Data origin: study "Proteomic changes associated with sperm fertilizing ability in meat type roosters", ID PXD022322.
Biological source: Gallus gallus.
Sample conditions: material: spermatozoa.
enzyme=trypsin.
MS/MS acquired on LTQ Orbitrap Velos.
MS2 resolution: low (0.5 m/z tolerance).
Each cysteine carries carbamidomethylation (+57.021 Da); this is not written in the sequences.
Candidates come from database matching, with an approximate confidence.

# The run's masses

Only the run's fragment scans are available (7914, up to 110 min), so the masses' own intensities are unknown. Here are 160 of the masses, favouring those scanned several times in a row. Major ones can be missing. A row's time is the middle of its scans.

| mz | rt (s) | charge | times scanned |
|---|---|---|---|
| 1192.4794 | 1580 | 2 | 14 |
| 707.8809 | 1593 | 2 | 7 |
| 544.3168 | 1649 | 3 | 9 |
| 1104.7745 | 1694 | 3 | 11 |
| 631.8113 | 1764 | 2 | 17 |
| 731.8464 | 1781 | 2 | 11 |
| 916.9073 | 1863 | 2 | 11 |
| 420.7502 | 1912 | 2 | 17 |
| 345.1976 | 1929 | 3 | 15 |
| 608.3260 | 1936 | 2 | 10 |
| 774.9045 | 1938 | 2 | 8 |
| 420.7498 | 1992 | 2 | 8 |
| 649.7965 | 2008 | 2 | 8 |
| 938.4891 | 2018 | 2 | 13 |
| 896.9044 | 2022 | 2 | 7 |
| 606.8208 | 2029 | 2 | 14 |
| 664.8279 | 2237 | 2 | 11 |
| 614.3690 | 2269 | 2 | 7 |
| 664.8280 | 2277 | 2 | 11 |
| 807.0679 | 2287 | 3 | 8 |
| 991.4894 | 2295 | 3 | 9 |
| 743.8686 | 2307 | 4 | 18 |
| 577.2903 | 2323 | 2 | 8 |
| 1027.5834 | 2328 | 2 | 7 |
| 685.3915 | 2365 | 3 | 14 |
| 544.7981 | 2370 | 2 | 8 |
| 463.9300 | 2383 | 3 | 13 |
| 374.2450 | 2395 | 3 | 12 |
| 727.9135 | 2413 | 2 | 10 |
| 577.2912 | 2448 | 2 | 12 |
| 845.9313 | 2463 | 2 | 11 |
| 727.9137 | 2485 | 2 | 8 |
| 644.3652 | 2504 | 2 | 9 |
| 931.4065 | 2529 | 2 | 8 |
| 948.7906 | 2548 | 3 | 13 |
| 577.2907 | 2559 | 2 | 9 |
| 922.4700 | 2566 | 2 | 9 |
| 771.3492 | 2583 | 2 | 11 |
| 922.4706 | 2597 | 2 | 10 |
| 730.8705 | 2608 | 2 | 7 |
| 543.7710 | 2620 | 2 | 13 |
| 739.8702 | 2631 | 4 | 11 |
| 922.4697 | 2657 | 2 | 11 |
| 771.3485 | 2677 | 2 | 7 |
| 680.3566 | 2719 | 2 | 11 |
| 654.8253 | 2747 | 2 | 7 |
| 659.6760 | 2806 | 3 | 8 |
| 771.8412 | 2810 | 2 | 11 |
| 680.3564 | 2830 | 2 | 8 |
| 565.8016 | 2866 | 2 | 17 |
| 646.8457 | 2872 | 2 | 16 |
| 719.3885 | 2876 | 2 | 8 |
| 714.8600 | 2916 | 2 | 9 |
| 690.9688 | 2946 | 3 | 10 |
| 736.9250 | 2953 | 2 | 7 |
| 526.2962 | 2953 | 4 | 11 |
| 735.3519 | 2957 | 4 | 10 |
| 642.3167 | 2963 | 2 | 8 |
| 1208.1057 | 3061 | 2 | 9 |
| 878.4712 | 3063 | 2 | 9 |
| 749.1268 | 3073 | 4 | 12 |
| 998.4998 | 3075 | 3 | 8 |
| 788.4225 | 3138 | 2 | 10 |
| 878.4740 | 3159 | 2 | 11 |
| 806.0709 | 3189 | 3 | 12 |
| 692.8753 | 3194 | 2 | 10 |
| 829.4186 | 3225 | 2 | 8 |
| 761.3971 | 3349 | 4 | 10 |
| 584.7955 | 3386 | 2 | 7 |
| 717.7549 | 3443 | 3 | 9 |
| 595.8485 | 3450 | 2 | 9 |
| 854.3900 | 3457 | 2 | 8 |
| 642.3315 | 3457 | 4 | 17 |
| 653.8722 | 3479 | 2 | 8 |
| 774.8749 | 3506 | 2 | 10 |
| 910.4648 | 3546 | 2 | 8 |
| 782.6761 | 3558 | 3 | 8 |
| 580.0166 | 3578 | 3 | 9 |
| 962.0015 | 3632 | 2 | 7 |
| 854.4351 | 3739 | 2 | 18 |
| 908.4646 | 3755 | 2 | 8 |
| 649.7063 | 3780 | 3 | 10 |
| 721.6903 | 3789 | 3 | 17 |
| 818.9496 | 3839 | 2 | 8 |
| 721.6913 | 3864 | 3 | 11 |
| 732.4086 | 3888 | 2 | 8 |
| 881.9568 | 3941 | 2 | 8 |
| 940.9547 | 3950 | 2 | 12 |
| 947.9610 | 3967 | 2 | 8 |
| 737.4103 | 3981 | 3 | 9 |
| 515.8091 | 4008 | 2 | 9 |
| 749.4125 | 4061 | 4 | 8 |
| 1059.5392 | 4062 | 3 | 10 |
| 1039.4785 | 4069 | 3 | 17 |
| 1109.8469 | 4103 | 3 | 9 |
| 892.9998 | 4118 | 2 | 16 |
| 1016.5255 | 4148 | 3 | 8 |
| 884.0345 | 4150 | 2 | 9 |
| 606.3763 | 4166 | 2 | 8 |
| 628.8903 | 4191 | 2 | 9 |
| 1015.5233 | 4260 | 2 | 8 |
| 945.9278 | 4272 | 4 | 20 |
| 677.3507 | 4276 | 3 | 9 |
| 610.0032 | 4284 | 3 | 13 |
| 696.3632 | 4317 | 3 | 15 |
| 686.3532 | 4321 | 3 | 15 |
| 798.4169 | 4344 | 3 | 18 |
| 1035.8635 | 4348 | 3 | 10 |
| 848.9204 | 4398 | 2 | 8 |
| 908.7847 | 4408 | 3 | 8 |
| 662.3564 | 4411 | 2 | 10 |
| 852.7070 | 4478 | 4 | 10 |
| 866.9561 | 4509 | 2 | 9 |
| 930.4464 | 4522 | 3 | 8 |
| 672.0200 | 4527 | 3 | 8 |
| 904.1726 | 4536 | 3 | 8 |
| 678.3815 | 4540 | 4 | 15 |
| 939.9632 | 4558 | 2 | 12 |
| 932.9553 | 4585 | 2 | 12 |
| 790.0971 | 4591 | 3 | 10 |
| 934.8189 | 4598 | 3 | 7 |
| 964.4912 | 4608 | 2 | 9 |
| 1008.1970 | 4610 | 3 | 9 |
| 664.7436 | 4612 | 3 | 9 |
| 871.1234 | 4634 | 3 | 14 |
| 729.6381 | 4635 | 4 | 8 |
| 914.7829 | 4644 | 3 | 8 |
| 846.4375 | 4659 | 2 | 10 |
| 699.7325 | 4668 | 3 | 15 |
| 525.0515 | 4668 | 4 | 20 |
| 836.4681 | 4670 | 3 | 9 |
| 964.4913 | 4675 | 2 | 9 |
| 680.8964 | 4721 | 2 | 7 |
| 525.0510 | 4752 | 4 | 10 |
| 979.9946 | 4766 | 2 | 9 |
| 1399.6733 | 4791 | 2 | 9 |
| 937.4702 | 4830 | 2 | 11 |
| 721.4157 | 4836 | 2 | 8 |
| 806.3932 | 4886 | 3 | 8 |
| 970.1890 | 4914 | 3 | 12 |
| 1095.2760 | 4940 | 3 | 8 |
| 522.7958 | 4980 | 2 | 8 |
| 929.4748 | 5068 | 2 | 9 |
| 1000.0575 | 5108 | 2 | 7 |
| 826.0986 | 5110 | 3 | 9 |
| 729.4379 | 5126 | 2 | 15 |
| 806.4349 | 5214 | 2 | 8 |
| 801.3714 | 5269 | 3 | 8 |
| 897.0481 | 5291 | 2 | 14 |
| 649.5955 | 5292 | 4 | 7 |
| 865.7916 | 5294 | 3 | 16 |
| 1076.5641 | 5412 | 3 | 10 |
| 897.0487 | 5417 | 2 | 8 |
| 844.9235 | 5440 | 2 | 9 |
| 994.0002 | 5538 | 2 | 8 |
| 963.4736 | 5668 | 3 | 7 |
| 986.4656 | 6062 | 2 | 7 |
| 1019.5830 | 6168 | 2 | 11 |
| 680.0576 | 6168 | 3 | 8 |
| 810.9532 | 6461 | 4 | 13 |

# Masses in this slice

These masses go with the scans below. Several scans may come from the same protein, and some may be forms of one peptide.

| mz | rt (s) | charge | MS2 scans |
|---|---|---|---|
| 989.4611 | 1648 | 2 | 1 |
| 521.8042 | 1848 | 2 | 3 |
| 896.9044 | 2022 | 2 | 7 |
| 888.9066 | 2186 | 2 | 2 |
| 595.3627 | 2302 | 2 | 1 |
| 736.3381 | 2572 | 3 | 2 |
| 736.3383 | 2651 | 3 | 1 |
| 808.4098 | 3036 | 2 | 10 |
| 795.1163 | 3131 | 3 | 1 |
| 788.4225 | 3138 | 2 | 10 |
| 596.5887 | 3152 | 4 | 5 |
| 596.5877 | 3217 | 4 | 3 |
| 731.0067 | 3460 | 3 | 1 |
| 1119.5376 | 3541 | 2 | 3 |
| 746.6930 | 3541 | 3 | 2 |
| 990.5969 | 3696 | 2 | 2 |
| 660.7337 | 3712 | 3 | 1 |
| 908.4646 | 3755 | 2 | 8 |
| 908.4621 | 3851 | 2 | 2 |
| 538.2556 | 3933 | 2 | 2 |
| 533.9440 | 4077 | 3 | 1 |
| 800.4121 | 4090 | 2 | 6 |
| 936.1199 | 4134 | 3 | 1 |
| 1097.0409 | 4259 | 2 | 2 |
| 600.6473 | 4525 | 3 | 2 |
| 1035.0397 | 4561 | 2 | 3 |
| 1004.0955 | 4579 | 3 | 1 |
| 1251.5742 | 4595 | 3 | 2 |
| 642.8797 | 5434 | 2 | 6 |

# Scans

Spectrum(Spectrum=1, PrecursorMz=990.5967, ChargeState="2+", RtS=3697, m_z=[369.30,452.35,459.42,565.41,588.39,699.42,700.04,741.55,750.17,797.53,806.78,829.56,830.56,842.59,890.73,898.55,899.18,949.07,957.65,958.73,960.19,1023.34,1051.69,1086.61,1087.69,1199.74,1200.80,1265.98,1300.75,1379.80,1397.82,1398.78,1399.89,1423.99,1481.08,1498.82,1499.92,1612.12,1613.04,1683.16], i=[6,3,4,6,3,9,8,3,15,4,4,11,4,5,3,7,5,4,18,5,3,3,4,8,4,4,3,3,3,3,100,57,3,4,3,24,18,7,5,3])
Proposed peptide: ALLALTPTLEKLQEVKGR (confidence 99%)
Source protein: hexokinase (HK3, A0A8V0Y5M6)
Ions assigned:
ion	m/z
b4	369.30
y4	459.42
b6-H2O	565.41
y5	588.39
y6-NH3 or y12++	699.42
y13++	750.17
y14-H2O++	797.53
y14++	806.78
y7	829.56
y7 isotope	830.56
y16++	898.55
y8	957.65
y8 isotope	958.73
y9	1086.61
y9 isotope	1087.69
y10	1199.74
y10 isotope	1200.80
y11	1300.75
y12-H2O	1379.80
y12	1397.82
y12 isotope	1398.78
y13-H2O	1481.08
y13	1498.82
y13 isotope	1499.92
y14	1612.12
y14 isotope	1613.04
y15	1683.16

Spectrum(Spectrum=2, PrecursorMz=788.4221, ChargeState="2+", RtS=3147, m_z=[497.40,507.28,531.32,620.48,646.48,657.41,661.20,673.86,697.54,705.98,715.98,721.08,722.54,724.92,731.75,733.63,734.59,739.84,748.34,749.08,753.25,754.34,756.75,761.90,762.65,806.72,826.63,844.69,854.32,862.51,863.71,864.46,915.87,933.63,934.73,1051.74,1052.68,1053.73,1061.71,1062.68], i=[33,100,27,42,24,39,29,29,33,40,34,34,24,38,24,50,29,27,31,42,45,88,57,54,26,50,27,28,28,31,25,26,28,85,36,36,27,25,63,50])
Proposed peptide: QTGLDKAELISWSK (confidence 99%)
Source protein: hexokinase (HK3, A0A8V0Y5M6)
Ions assigned:
ion	m/z
y4	507.28
y9++	531.32
y5	620.48
y6	733.63
y6 isotope	734.59
y7	862.51
y8	933.63
y8 isotope	934.73
y9	1061.71
y9 isotope	1062.68

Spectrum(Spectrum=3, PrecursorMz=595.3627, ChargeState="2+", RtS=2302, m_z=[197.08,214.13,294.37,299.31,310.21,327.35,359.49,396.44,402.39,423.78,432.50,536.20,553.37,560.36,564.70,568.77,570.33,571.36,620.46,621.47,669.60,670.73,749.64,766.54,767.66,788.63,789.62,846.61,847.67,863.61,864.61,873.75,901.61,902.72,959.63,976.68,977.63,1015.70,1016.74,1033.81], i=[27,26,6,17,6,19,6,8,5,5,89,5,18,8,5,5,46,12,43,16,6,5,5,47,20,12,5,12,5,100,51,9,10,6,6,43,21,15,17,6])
Proposed peptide: GRLPPVPALNR (confidence 99%)
Source protein: hexokinase (HK3, A0A8V0Y5M6)
Ions assigned:
ion	m/z
b2-NH3	197.08
b2	214.13
a3	299.31
b3-NH3	310.21
b3	327.35
b7++	359.49
a4	396.44
y3	402.39
y8++	432.50
y5-NH3	553.37
y5	570.33
y5 isotope	571.36
b6	620.46
b6 isotope	621.47
y6	669.60
y7-NH3	749.64
y7	766.54
y7 isotope	767.66
b8	788.63
b8 isotope	789.62
y8-NH3	846.61
y8-NH3 isotope	847.67
y8	863.61
y8 isotope	864.61
b9	901.61
b9 isotope	902.72
y9-NH3	959.63
y9	976.68
y9 isotope	977.63
b10	1015.70

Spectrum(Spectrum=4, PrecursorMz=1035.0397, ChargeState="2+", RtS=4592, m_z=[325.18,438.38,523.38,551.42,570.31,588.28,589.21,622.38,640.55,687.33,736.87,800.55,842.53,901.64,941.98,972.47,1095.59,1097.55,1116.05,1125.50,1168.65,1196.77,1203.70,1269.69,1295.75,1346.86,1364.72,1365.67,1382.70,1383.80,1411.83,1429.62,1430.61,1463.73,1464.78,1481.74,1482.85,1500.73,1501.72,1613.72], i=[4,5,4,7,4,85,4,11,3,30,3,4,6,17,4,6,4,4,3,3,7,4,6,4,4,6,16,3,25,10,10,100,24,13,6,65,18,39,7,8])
Proposed peptide: SVVGLLAPECAATLVPSGDGR (confidence 99%)
Source protein: hexokinase (HK3, A0A8V0Y5M6)
Ions assigned:
ion	m/z
b4-H2O	325.18
b5-H2O	438.38
b6-H2O	551.42
y6-H2O	570.31
y6	588.28
y6 isotope	589.21
b7-H2O	622.38
b7	640.55
y7	687.33
y8	800.55
y9	901.64
y19++	941.98
y10	972.47
b11	1097.55
b12	1168.65
y12	1203.70
b13	1269.69
b14-H2O	1364.72
b14-H2O isotope	1365.67
b14	1382.70
b14 isotope	1383.80
y14	1429.62
y14 isotope	1430.61
b15-H2O	1463.73
b15	1481.74
b15 isotope	1482.85
y15	1500.73
y15 isotope	1501.72
y16	1613.72

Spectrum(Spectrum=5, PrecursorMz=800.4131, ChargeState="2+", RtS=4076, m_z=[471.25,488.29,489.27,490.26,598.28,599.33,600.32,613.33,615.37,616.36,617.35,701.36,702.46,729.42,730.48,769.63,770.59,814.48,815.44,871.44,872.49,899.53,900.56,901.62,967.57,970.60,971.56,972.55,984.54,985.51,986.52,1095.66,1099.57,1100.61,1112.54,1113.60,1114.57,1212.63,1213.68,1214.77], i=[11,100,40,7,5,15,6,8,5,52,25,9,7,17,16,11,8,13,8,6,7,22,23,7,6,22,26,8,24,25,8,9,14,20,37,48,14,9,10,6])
Proposed peptide: AQGMLEALGLQPSER (confidence 99%)
Source protein: hexokinase (HK3, A0A8V0Y5M6)
Ions assigned:
ion	m/z
y4-NH3	471.25
y4	488.29
y4 isotope	489.27
y5-H2O	598.28
y5-NH3	599.33
y5-NH3 isotope	600.32
b6-NH3	613.33
y5	616.36
y5 isotope	617.35
b7	701.36
y6	729.42
b8	814.48
b8 isotope	815.44
b9	871.44
y8	899.53
b10-NH3	967.57
y9	970.60
b10	984.54
b11-NH3	1095.66
y10	1099.57
b11	1112.54
y11	1212.63

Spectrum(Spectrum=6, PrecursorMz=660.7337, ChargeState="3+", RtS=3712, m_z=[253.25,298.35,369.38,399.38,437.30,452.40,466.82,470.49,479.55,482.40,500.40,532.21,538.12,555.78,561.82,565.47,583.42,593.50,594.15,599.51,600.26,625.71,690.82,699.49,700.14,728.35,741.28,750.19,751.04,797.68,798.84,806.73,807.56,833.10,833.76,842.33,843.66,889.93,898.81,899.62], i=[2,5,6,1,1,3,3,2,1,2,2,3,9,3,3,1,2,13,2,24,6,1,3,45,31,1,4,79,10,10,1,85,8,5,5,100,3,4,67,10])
Same neutral mass as scan 1, at another charge and at about the same time. The peaks in common include scan 1's b4, y13++, y14++ and y16++.
Proposed peptide: ALLALTPTLEKLQEVKGR (confidence 90%)
Source protein: hexokinase (HK3, A0A8V0Y5M6)
Ions assigned:
ion	m/z
b3	298.35
b4	369.38
y12+++	466.82
y13+++	500.40
y14+++	538.12
y15+++	561.82
b6	583.42
y16-H2O+++	593.50
y16+++	599.51
y12++	699.49
y13++	750.19
y14-H2O++	797.68
y14++	806.73
y15-H2O++	833.10
y15++	842.33
y16++	898.81

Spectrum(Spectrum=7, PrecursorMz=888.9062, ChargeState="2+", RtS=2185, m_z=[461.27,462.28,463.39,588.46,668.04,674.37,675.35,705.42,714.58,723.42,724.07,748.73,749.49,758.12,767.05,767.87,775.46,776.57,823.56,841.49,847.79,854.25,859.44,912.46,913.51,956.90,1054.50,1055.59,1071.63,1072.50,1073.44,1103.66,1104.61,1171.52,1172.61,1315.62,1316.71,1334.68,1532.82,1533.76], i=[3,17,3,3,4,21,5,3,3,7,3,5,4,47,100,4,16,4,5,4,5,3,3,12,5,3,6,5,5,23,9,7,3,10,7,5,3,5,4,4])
Proposed peptide: MLPTYVCHTPDGTER (confidence 99%)
Source protein: hexokinase (HK3, A0A8V0Y5M6)
Ions assigned:
ion	m/z
y4	462.28
y4 isotope	463.39
b5-H2O	588.46
y11++	668.04
y6	674.37
y6 isotope	675.35
b6	705.42
y13-H2O++	758.12
y13++	767.05
y7	775.46
y7 isotope	776.57
y14++	823.56
y8	912.46
y8 isotope	913.51
y9-H2O	1054.50
y9	1072.50
y9 isotope	1073.44
b9	1103.66
b9 isotope	1104.61
y10	1171.52
b11	1315.62
y11	1334.68
y13	1532.82
y13 isotope	1533.76

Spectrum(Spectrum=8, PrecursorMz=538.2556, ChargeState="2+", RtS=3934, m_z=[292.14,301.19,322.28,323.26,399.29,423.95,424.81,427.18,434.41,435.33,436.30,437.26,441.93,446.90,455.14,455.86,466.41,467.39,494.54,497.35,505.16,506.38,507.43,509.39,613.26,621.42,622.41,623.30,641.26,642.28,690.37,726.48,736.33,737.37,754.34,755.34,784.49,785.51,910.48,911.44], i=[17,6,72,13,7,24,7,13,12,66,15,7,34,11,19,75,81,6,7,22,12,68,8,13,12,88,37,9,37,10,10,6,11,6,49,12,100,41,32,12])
Proposed peptide: SGM(ox)YWIRF (confidence 99%)
Source protein: Cytochrome b-c1 complex subunit 1, mitochondrial (UQCRC1, A0A8V1A3B4)
Ions assigned:
ion	m/z
b3	292.14
y2	322.28
a4	427.18
y3	435.33
y3 isotope	436.30
b4	455.14
b7++	455.86
y6++	466.41
a5	613.26
y4	621.42
y4 isotope	622.41
b5	641.26
b5 isotope	642.28
a6	726.48
b6-H2O	736.33
b6	754.34
b6 isotope	755.34
y5	784.49
y5 isotope	785.51
b7	910.48
b7 isotope	911.44

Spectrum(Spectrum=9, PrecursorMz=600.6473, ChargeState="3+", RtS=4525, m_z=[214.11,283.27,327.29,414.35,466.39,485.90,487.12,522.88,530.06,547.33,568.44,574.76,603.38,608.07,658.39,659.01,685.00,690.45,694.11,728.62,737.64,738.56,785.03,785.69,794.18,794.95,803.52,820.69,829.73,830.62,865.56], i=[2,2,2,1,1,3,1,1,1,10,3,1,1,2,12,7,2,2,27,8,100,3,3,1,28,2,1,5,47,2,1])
Proposed peptide: AAALSATGLAAVLSHMCR (confidence 99%)
Source protein: hexokinase (HK3, A0A8V0Y5M6)
Ions assigned:
ion	m/z
b3	214.11
b4	327.29
b7-H2O	568.44
y12++	658.39
y13++	694.11
y14++	737.64
y15-H2O++	785.03
y15++	794.18
y16-H2O++	820.69
y16++	829.73

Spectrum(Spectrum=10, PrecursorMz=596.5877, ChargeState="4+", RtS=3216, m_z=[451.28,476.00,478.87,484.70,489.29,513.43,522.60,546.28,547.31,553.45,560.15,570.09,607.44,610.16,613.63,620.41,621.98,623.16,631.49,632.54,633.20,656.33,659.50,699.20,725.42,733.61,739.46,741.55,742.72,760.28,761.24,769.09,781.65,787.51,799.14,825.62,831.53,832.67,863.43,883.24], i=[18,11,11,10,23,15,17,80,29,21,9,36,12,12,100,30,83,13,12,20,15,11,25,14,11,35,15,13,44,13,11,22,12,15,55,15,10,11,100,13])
Proposed peptide: GRLPPVPALNRAPGSLQLGAQDR (confidence 99%)
Source protein: hexokinase (HK3, A0A8V0Y5M6)
Ions assigned:
ion	m/z
y4	489.29
y5	546.28
y5 isotope	547.31
b6	620.41
b12++ or y18+++	621.98
y6	659.50
b14++	699.20
b15++	742.72
y7	787.51
b16++	799.14
b17++	863.43

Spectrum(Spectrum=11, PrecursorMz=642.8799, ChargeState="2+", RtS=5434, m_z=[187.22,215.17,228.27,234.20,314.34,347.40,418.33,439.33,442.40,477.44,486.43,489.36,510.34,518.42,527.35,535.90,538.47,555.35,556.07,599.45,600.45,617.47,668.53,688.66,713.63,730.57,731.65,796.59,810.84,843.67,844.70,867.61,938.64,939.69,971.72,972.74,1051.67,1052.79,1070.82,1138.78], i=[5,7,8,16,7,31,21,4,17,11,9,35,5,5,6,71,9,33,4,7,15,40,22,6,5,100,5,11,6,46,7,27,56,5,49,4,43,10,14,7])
Proposed peptide: DVVQLLQAAISK (confidence 99%)
Source protein: hexokinase (HK3, A0A8V0Y5M6)
Ions assigned:
ion	m/z
a2	187.22
b2	215.17
y2	234.20
b3	314.34
y3	347.40
y4	418.33
b4	442.40
y9-H2O++	477.44
y9++	486.43
y5	489.36
a5	527.35
y10++	535.90
b5-NH3	538.47
b5	555.35
y6-H2O	599.45
y6-NH3	600.45
y6	617.47
b6	668.53
y7-NH3	713.63
y7	730.57
y7 isotope	731.65
b7	796.59
y8	843.67
y8 isotope	844.70
b8	867.61
b9	938.64
b9 isotope	939.69
y9	971.72
y9 isotope	972.74
b10	1051.67
y10	1070.82
b11	1138.78

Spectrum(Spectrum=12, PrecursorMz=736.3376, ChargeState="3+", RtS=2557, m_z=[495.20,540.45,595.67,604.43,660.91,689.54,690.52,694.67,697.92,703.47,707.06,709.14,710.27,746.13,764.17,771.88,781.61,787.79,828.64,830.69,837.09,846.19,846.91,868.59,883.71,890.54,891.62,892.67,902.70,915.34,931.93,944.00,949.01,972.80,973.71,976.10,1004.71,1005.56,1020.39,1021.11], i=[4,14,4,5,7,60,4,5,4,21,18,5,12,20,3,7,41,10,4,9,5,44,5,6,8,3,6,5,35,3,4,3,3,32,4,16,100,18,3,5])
Proposed peptide: AQGM(ox)LEALGLQPSERDCCR (confidence 99%)
Source protein: hexokinase (HK3, A0A8V0Y5M6)
Ions assigned:
ion	m/z
y3	495.20
y8++	540.45
y10++	660.91
y11++	689.54
y12++	746.13
y13++	781.61
y14++	846.19
y15++	902.70
y16++	976.10
y17++	1004.71

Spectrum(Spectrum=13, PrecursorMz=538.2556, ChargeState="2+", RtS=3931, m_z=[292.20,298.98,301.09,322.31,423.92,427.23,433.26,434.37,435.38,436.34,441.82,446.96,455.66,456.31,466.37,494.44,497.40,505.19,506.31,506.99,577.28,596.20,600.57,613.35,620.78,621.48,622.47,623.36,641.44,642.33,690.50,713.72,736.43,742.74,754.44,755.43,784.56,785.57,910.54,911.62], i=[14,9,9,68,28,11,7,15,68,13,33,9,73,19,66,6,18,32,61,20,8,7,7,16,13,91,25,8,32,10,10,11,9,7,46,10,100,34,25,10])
Same precursor as scan 8 and at about the same time. Shared peaks include scan 8's b5, b6, b7, y2, y3, y4, y5 and y6++.
Proposed peptide: SGM(ox)YWIRF (confidence 99%)
Source protein: Cytochrome b-c1 complex subunit 1, mitochondrial (UQCRC1, A0A8V1A3B4)
Ions assigned:
ion	m/z
b3	292.20
y2	322.31
a4	427.23
y3	435.38
y3 isotope	436.34
y6++	466.37
a5	613.35
y4	621.48
y4 isotope	622.47
b5	641.44
b5 isotope	642.33
b6-H2O	736.43
b6	754.44
b6 isotope	755.43
y5	784.56
y5 isotope	785.57
b7	910.54
b7 isotope	911.62

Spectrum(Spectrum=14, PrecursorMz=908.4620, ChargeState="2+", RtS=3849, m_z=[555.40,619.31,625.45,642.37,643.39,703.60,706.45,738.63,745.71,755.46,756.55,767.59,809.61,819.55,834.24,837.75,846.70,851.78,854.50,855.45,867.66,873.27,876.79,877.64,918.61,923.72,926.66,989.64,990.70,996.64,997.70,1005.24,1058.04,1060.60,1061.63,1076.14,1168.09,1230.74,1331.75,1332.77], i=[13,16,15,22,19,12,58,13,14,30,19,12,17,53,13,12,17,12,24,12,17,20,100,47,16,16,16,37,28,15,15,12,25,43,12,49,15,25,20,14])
Proposed peptide: AAALSATGLAAVLSHM(ox)CR (confidence 99%)
Source protein: hexokinase (HK3, A0A8V0Y5M6)
Ions assigned:
ion	m/z
y4	619.31
b8-H2O	625.45
y5	706.45
b9-H2O	738.63
y14++	745.71
b10-H2O	809.61
y6	819.55
y16++	837.75
y17++	873.27
y7	918.61
y8	989.64
y8 isotope	990.70
b12	997.70
y9	1060.60
y9 isotope	1061.63
y11	1230.74
y12	1331.75
y12 isotope	1332.77

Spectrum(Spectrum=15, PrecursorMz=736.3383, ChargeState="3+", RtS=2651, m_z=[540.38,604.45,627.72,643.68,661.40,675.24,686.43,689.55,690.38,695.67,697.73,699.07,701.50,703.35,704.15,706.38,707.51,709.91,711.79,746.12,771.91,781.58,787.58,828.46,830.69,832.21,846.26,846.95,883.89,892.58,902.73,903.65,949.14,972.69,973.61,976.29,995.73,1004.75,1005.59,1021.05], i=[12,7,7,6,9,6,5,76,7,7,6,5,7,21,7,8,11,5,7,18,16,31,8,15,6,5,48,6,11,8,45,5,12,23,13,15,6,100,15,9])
The same precursor as scan 12, but 2 min later. Shared peaks include that scan's y8++, y11++, y12++, y13++, y14++, y15++, y16++ and y17++.
Proposed peptide: AQGM(ox)LEALGLQPSERDCCR (confidence 99%)
Source protein: hexokinase (HK3, A0A8V0Y5M6)
Ions assigned:
ion	m/z
y8++	540.38
y11++	689.55
y12++	746.12
y13++	781.58
y14++	846.26
y15++	902.73
y16++	976.29
y17++	1004.75

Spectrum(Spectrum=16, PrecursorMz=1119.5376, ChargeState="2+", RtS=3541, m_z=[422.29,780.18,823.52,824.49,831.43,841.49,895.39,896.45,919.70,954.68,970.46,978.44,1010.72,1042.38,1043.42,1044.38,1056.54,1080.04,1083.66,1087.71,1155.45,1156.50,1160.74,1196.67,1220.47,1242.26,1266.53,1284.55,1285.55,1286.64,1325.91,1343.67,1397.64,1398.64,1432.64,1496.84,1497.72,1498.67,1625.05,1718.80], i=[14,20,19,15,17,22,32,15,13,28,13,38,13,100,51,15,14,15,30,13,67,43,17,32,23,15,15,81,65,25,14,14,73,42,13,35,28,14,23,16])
Proposed peptide: AVLTTQQVLEIM(ox)DNEDGM(ox)AK (confidence 90%)
Source protein: hexokinase (HK3, A0A8V0Y5M6)
Ions assigned:
ion	m/z
y4	422.29
y7	780.18
b8-H2O	823.52
b8	841.49
y8	895.39
y8 isotope	896.45
b9	954.68
y9	1042.38
y9 isotope	1043.42
b10	1083.66
y10	1155.45
y10 isotope	1156.50
b11	1196.67
y11-H2O	1266.53
y11	1284.55
y11 isotope	1285.55
b12	1343.67
y12	1397.64
y12 isotope	1398.64
y13	1496.84
y13 isotope	1497.72

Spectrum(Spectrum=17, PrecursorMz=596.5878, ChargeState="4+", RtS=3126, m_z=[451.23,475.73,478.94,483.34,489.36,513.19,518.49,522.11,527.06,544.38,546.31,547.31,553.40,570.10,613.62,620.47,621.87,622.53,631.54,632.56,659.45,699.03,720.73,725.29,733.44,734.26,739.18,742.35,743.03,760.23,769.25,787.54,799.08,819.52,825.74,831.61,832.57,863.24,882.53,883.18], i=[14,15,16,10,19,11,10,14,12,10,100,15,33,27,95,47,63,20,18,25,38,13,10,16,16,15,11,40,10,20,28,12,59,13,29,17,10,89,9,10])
The same precursor as scan 10. Recurring here: that scan's b6, b17++, y4, y5, y6 and y7.
Proposed peptide: GRLPPVPALNRAPGSLQLGAQDR (confidence 90%)
Source protein: hexokinase (HK3, A0A8V0Y5M6)
Ions assigned:
ion	m/z
y4	489.36
y5	546.31
y5 isotope	547.31
b6	620.47
b12++ or y18+++	621.87
y6	659.45
b14++ or b21+++	699.03
y14++ or b15++	742.35
y7	787.54
b17++	863.24
y17++ or y8-H2O	882.53

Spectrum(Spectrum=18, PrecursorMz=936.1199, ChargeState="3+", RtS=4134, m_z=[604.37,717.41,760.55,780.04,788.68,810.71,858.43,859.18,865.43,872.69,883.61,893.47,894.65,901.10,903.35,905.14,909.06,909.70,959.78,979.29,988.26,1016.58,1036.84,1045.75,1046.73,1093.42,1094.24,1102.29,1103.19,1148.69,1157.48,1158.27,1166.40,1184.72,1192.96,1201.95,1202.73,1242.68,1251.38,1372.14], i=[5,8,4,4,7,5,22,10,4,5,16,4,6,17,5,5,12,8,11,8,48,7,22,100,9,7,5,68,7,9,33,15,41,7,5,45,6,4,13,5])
Proposed peptide: SAM(ox)VAQLDGTTPVCETIGSHLLNYGR (confidence 99%)
Source protein: Cytochrome b-c1 complex subunit 1, mitochondrial (UQCRC1, A0A8V1A3B4)
Ions assigned:
ion	m/z
y13++	760.55
b15-H2O++	780.04
y15++	858.43
y7	872.69
y24+++	883.61
y16++	909.06
y17++ or y8	959.78
y18-H2O++	979.29
y18++	988.26
y9	1016.58
b20++ or y19-H2O++	1036.84
y19++	1045.75
y20++	1102.29
y21++	1166.40
y22++	1201.95
y23++	1251.38

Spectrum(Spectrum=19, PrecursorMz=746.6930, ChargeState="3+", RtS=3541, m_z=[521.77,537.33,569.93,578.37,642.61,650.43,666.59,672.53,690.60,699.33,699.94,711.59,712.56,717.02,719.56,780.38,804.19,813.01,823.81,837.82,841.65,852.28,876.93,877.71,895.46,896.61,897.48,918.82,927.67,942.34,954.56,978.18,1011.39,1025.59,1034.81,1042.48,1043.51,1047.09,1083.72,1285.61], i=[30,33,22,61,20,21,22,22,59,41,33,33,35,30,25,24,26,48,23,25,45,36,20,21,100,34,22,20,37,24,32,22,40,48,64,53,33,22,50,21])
The same neutral mass as scan 16, at another charge and at about the same time. Recurring here: that scan's b8, b9, b10, y7, y8 and y9.
Proposed peptide: AVLTTQQVLEIM(ox)DNEDGM(ox)AK (confidence 99%)
Source protein: hexokinase (HK3, A0A8V0Y5M6)
Ions assigned:
ion	m/z
y9++	521.77
y5	537.33
y10++	578.37
b12++	672.53
y12++	699.33
y7	780.38
y14-H2O++	804.19
y14++	813.01
b8	841.65
y15++	876.93
y8	895.46
y8 isotope	896.61
y16++	927.67
b9	954.56
y17++	978.18
b18++	1011.39
y18++	1034.81
y9	1042.48
y9 isotope	1043.51
b10	1083.72

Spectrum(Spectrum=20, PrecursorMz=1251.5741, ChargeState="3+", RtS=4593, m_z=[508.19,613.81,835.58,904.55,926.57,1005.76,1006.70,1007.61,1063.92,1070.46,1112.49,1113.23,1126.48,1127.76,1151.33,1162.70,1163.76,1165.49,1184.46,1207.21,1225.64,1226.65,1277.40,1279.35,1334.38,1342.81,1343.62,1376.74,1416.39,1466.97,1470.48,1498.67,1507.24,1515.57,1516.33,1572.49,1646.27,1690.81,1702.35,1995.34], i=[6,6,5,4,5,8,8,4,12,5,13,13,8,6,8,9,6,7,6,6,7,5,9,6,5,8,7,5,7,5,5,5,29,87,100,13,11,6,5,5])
Proposed peptide: STM(ox)QM(ox)LPTFICSTPDGTENGDVLVAELCQNHVR (confidence 90%)
Source protein: hexokinase (HK3, A0A8V0Y5M6)
Ions assigned:
ion	m/z
y4-NH3	508.19
b8-H2O	904.55
y7	926.57
y18++	1005.76
y19++ or b19-H2O++	1063.92
y20++	1112.49
y9	1126.48
y21++	1162.70
b10-NH3	1165.49
y10	1225.64
y10 isotope	1226.65
y23-H2O++ or y23-NH3++	1277.40
y25++	1416.39
y26++	1466.97
y27++	1515.57

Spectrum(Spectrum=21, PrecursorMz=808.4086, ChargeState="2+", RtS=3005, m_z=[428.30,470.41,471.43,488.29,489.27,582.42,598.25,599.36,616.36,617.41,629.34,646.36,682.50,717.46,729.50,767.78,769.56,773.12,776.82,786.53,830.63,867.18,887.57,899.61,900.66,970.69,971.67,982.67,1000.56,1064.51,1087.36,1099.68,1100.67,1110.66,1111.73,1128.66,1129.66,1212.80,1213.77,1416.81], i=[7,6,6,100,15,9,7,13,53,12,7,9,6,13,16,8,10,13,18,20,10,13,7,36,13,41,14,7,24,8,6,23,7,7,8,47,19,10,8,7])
Against scan 5, the neutral mass is about 15.99 Da heavier. Shared peaks include scan 5's y4, y5, y6, y8, y9, y10 and y11. Moved by the same mass: that scan's b7 to 717.46, b8 to 830.63, b9 to 887.57, b10 to 1000.56, b11 to 1128.66.
Proposed peptide: AQGM(ox)LEALGLQPSER (confidence 99%)
Source protein: hexokinase (HK3, A0A8V0Y5M6)
Ions assigned:
ion	m/z
y4-H2O	470.41
y4-NH3	471.43
y4	488.29
y4 isotope	489.27
y5-NH3	599.36
y5	616.36
y5 isotope	617.41
b6-NH3	629.34
b6	646.36
b7	717.46
y6	729.50
y7-NH3	769.56
y14++	773.12
y7	786.53
b8	830.63
b9	887.57
y8	899.61
y8 isotope	900.66
y9	970.69
y9 isotope	971.67
b10-H2O	982.67
b10	1000.56
y10	1099.68
b11-H2O	1110.66
b11-NH3	1111.73
b11	1128.66
b11 isotope	1129.66
y11	1212.80
y11 isotope	1213.77
y13	1416.81

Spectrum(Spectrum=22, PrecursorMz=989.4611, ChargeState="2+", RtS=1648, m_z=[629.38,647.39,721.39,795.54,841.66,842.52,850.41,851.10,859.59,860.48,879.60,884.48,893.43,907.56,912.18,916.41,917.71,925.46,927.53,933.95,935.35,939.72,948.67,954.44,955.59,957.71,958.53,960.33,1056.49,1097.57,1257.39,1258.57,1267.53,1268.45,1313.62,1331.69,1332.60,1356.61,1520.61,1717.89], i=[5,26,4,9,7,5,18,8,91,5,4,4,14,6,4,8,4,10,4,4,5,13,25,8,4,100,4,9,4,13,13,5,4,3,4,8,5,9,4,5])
Proposed peptide: M(ox)LPTYVCHTPDGTERGK (confidence 99%)
Source protein: hexokinase (HK3, A0A8V0Y5M6)
Ions assigned:
ion	m/z
y6	647.39
b6	721.39
y15-H2O++	850.41
y8	859.59
y8 isotope	860.48
b16++ or y16++	916.41
y9	960.33
y10	1097.57
y11	1257.39
y11 isotope	1258.57
b11-H2O	1313.62
b11	1331.69
b11 isotope	1332.60
y12	1356.61
y15	1717.89

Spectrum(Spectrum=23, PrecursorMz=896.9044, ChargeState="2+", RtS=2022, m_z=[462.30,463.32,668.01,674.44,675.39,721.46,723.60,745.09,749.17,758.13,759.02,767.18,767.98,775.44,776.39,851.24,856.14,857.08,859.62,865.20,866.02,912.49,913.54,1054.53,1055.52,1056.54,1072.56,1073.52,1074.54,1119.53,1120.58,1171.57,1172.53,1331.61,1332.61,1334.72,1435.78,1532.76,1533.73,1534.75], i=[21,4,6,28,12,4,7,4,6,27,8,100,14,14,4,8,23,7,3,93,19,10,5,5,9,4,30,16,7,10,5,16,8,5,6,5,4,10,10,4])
Against scan 7, this peptide measures about 16.00 Da heavier. Recurring here: scan 7's y7, y8, y9, y10, y11, y11++, y13 and y13++. Moved by the same mass: that scan's b6 to 721.46, b9 to 1119.53, b11 to 1331.61.
Proposed peptide: M(ox)LPTYVCHTPDGTER (confidence 99%)
Source protein: hexokinase (HK3, A0A8V0Y5M6)
Ions assigned:
ion	m/z
y4	462.30
y4 isotope	463.32
y11++	668.01
y6	674.44
y6 isotope	675.39
b6	721.46
y13-H2O++	758.13
y13++	767.18
y7	775.44
y7 isotope	776.39
y8	912.49
y8 isotope	913.54
y9-H2O	1054.53
y9-NH3	1055.52
y9-NH3 isotope	1056.54
y9	1072.56
y9 isotope	1073.52
b9	1119.53
b9 isotope	1120.58
y10	1171.57
y10 isotope	1172.53
b11	1331.61
y11	1334.72
y12	1435.78
y13	1532.76
y13 isotope	1533.73

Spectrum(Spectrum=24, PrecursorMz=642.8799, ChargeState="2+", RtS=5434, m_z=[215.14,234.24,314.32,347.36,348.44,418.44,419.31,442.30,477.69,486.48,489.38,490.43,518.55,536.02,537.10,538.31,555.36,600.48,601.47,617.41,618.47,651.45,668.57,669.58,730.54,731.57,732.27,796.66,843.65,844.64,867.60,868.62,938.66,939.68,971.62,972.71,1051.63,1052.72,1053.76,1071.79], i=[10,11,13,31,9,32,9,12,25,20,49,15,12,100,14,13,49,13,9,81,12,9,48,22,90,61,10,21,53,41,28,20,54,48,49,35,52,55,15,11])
The same precursor as scan 11 and at about the same time. Shared peaks include scan 11's y4, y5, y6, y7, y8, y9, y9++ and y10++.
Proposed peptide: DVVQLLQAAISK (confidence 99%)
Source protein: hexokinase (HK3, A0A8V0Y5M6)
Ions assigned:
ion	m/z
b2	215.14
y2	234.24
b3	314.32
y3	347.36
y4	418.44
y4 isotope	419.31
b4	442.30
y9++	486.48
y5	489.38
y5 isotope	490.43
y10++	536.02
b5	555.36
y6-NH3	600.48
y6	617.41
y6 isotope	618.47
b6-NH3	651.45
b6	668.57
b6 isotope	669.58
y7	730.54
b7	796.66
y8	843.65
b8	867.60
b8 isotope	868.62
b9	938.66
y9	971.62
y9 isotope	972.71
b10	1051.63

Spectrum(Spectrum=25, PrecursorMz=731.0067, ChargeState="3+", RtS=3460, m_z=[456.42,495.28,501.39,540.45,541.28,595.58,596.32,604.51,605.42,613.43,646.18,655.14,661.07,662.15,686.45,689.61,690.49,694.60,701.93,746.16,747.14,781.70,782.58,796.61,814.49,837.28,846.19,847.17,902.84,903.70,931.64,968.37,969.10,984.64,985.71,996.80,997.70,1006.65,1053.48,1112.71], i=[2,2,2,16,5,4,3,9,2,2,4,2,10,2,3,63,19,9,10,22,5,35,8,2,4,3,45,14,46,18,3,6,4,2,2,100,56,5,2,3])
Compared with scan 12, this peptide measures about 15.99 Da lighter. The peaks in common include that scan's y3, y8++, y10++, y11++, y12++, y13++, y14++ and y15++. Moved by the same mass, divided by the ion's charge: scan 12's y17++ to 996.80.
Proposed peptide: AQGMLEALGLQPSERDCCR (confidence 99%)
Source protein: hexokinase (HK3, A0A8V0Y5M6)
Ions assigned:
ion	m/z
y3	495.28
b5	501.39
y8++	540.45
y9++	604.51
y10++	661.07
y11++	689.61
y12++	746.16
y13++	781.70
b8	814.49
y14++	846.19
y15++	902.84
b10	984.64
y17++	996.80
b11	1112.71

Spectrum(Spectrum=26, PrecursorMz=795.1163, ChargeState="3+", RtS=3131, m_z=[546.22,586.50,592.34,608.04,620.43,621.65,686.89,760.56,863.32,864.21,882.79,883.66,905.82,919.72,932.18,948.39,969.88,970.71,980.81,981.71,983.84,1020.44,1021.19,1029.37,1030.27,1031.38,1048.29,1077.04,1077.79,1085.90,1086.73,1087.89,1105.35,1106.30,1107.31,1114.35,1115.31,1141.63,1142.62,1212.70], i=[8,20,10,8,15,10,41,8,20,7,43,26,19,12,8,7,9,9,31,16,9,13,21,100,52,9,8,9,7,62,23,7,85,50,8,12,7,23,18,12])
The same neutral mass as scan 17, in a different charge state and at about the same time. The peaks in common include scan 17's b6, b17++ and y5.
Proposed peptide: GRLPPVPALNRAPGSLQLGAQDR (confidence 99%)
Source protein: hexokinase (HK3, A0A8V0Y5M6)
Ions assigned:
ion	m/z
y5	546.22
b11++	586.50
a6	592.34
b6	620.43
a8	760.56
b17++	863.32
y17++	882.79
b18++	919.72
y18++	932.18
b19++	948.39
y19++	980.81
b20++	983.84
y20++	1029.37
y21++	1085.90
b22++	1105.35
y11	1141.63
y11 isotope	1142.62
y12	1212.70

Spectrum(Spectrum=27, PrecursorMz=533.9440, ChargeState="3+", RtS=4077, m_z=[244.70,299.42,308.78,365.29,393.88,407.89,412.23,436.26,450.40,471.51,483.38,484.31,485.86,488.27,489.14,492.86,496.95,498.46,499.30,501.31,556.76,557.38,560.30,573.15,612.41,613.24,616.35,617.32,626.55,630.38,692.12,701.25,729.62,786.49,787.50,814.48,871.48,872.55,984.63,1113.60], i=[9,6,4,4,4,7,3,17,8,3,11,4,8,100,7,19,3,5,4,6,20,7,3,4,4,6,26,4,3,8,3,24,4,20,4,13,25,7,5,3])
Same neutral mass as scan 5, in a different charge state and at about the same time. Recurring here: scan 5's b8, b9, b10, y4 and y5.
Proposed peptide: AQGMLEALGLQPSER (confidence 99%)
Source protein: hexokinase (HK3, A0A8V0Y5M6)
Ions assigned:
ion	m/z
y4++	244.70
y5++	308.78
y6++	365.29
y7++	393.88
b8++	407.89
b9++	436.26
y8++	450.40
b5-H2O	483.38
y9++	485.86
y4	488.27
y4 isotope	489.14
b10++	492.86
b5	501.31
b11++	556.76
b6-H2O	612.41
b6-NH3	613.24
y5	616.35
y5 isotope	617.32
b6	630.38
y13++ or b7	701.25
y7	786.49
y7 isotope	787.50
b8	814.48
b9	871.48
b9 isotope	872.55
b10	984.63

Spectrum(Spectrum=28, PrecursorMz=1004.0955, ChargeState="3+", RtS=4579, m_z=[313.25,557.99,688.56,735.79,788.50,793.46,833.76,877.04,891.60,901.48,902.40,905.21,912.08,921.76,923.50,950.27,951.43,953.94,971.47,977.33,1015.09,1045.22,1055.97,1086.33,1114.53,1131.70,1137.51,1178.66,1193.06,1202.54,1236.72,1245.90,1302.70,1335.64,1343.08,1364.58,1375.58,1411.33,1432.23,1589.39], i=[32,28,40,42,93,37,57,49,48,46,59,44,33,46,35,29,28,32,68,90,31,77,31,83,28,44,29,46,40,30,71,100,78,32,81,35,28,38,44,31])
Proposed peptide: M(ox)CVNSEWGCLGDDGALDNVLTPYDHR (confidence 90%)
Source protein: hexokinase (HK3, A0A8V0Y5M6)
Ions assigned:
ion	m/z
y9++	557.99
y13++	735.79
y6	788.50
y14++	793.46
b16++	891.60
y7	901.48
b7	923.50
y9	1114.53
y20++	1137.51
y21++	1202.54
y22++	1245.90
y23++	1302.70
y25++	1432.23

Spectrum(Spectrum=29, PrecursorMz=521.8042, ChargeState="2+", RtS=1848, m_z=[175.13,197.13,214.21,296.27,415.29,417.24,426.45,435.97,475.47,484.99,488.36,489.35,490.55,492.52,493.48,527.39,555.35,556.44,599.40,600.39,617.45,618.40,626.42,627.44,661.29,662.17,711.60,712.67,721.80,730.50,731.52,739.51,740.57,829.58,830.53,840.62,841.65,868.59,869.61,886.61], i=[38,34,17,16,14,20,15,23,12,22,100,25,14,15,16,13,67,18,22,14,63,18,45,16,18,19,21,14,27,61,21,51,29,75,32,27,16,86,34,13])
Proposed peptide: GRVLEALER (confidence 99%)
Source protein: hexokinase (HK3, A0A8V0Y5M6)
Ions assigned:
ion	m/z
y1	175.13
b2-NH3	197.13
b2	214.21
b3-NH3	296.27
y7++	415.29
y3	417.24
y4	488.36
y4 isotope	489.35
y8++	493.48
a5	527.39
b5	555.35
b5 isotope	556.44
y5-H2O	599.40
y5	617.45
y5 isotope	618.40
b6	626.42
b6 isotope	627.44
y6	730.50
y6 isotope	731.52
b7	739.51
b7 isotope	740.57
y7	829.58
y7 isotope	830.53
b8	868.59
b8 isotope	869.61

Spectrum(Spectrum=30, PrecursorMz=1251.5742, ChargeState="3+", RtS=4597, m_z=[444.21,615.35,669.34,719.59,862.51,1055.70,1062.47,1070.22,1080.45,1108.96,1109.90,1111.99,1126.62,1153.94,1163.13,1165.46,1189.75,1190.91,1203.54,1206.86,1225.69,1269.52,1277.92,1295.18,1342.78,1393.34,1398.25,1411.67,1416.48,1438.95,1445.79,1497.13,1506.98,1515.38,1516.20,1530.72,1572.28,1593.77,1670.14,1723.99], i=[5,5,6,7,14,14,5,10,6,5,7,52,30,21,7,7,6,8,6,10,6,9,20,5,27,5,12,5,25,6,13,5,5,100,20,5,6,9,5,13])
The same precursor as scan 20 and at about the same time. Recurring here: that scan's y9, y10, y20++, y25++ and y27++.
Proposed peptide: STM(ox)QM(ox)LPTFICSTPDGTENGDVLVAELCQNHVR (confidence 90%)
Source protein: hexokinase (HK3, A0A8V0Y5M6)
Ions assigned:
ion	m/z
y12++	719.59
y15++	862.51
y8	1055.70
y20++	1111.99
y9	1126.62
y21-H2O++	1153.94
y10	1225.69
b11 or y24++	1342.78
b12-H2O	1411.67
y25++	1416.48
y27++	1515.38
b13	1530.72
y15	1723.99

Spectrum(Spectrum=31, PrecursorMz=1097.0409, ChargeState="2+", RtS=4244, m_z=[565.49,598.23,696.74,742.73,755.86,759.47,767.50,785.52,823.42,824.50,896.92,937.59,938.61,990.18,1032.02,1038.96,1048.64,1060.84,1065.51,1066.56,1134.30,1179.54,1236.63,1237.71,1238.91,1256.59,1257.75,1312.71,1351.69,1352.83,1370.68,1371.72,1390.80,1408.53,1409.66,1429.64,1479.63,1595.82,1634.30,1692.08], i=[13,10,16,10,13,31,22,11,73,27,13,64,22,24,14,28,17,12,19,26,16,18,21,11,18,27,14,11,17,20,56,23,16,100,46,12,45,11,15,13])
Proposed peptide: TLWVTLAGDGNQNPQLM(ox)YR (confidence 99%)
Source protein: hexokinase (HK3, A0A8V0Y5M6)
Ions assigned:
ion	m/z
y4	598.23
b7-H2O	767.50
b7	785.52
y6	823.42
y16++	896.92
y7	937.59
y7 isotope	938.61
y17++	990.18
y8	1065.51
y9	1179.54
y10	1236.63
y10 isotope	1237.71
b12	1256.59
b12 isotope	1257.75
y11	1351.69
b13	1370.68
b13 isotope	1371.72
y12	1408.53
y12 isotope	1409.66
y13	1479.63
b15	1595.82

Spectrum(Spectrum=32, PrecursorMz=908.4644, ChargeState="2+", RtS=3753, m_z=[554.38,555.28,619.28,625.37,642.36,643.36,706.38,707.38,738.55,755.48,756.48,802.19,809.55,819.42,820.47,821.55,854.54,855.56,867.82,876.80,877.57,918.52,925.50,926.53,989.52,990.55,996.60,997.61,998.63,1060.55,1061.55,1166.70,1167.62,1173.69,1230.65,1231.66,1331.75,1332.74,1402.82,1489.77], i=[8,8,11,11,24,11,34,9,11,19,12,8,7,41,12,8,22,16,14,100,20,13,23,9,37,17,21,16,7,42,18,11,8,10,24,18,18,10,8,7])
Same precursor as scan 14, but 2 min earlier. The peaks in common include that scan's y4, y5, y6, y7, y8, y9, y11 and y12.
Proposed peptide: AAALSATGLAAVLSHM(ox)CR (confidence 98%)
Source protein: hexokinase (HK3, A0A8V0Y5M6)
Ions assigned:
ion	m/z
y4	619.28
b8-H2O	625.37
b8	643.36
y5	706.38
y5 isotope	707.38
b9-H2O	738.55
b9	756.48
y15++	802.19
b10-H2O	809.55
y6	819.42
y6 isotope	820.47
y7	918.52
y8	989.52
y8 isotope	990.55
y9	1060.55
y9 isotope	1061.55
y10	1173.69
y11	1230.65
y11 isotope	1231.66
y12	1331.75
y12 isotope	1332.74
y13	1402.82
y14	1489.77

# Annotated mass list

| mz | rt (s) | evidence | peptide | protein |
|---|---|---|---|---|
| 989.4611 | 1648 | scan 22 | M(ox)LPTYVCHTPDGTERGK | HK3 |
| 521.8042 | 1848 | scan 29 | GRVLEALER | HK3 |
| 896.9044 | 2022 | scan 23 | M(ox)LPTYVCHTPDGTER | HK3 |
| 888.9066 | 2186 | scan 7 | MLPTYVCHTPDGTER | HK3 |
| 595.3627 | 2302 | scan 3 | GRLPPVPALNR | HK3 |
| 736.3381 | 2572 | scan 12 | AQGM(ox)LEALGLQPSERDCCR | HK3 |
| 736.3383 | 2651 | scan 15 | AQGM(ox)LEALGLQPSERDCCR | HK3 |
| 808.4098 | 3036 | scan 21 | AQGM(ox)LEALGLQPSER | HK3 |
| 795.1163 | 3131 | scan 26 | GRLPPVPALNRAPGSLQLGAQDR | HK3 |
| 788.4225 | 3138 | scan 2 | QTGLDKAELISWSK | HK3 |
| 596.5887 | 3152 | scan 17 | GRLPPVPALNRAPGSLQLGAQDR | HK3 |
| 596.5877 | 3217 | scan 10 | GRLPPVPALNRAPGSLQLGAQDR | HK3 |
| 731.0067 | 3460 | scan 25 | AQGMLEALGLQPSERDCCR | HK3 |
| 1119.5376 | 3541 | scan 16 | AVLTTQQVLEIM(ox)DNEDGM(ox)AK | HK3 |
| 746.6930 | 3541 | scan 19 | AVLTTQQVLEIM(ox)DNEDGM(ox)AK | HK3 |
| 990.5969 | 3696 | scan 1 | ALLALTPTLEKLQEVKGR | HK3 |
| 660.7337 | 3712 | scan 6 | ALLALTPTLEKLQEVKGR | HK3 |
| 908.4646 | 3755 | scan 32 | AAALSATGLAAVLSHM(ox)CR | HK3 |
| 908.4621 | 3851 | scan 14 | AAALSATGLAAVLSHM(ox)CR | HK3 |
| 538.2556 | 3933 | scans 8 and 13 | SGM(ox)YWIRF | UQCRC1 |
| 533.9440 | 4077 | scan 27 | AQGMLEALGLQPSER | HK3 |
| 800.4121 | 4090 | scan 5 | AQGMLEALGLQPSER | HK3 |
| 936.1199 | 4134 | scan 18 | SAM(ox)VAQLDGTTPVCETIGSHLLNYGR | UQCRC1 |
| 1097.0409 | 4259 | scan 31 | TLWVTLAGDGNQNPQLM(ox)YR | HK3 |
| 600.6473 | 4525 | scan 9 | AAALSATGLAAVLSHMCR | HK3 |
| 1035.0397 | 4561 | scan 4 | SVVGLLAPECAATLVPSGDGR | HK3 |
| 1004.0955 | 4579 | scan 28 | M(ox)CVNSEWGCLGDDGALDNVLTPYDHR | HK3 |
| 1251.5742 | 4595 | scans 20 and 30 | STM(ox)QM(ox)LPTFICSTPDGTENGDVLVAELCQNHVR | HK3 |
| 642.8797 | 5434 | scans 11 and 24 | DVVQLLQAAISK | HK3 |

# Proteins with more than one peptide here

- Scans 1, 2, 3, 4, 5, 6, 7, 9, 10, 11, 12, 14, 15, 16, 17, 19, 20, 21, 22, 23, 24, 25, 26, 27, 28, 29, 30, 31 and 32: 16 peptides of hexokinase (HK3, A0A8V0Y5M6). These scans cover residues 130-152, 162-186, 196-247, 297-310, 321-332, 392-417, 469-507, 519-536, 566-586 and 648-664 of its 1052 residues.
- Scans 8, 13 and 18: 2 peptides of Cytochrome b-c1 complex subunit 1, mitochondrial (UQCRC1, A0A8V1A3B4). These scans cover residues 424-449 and 500-507 of its 507 residues.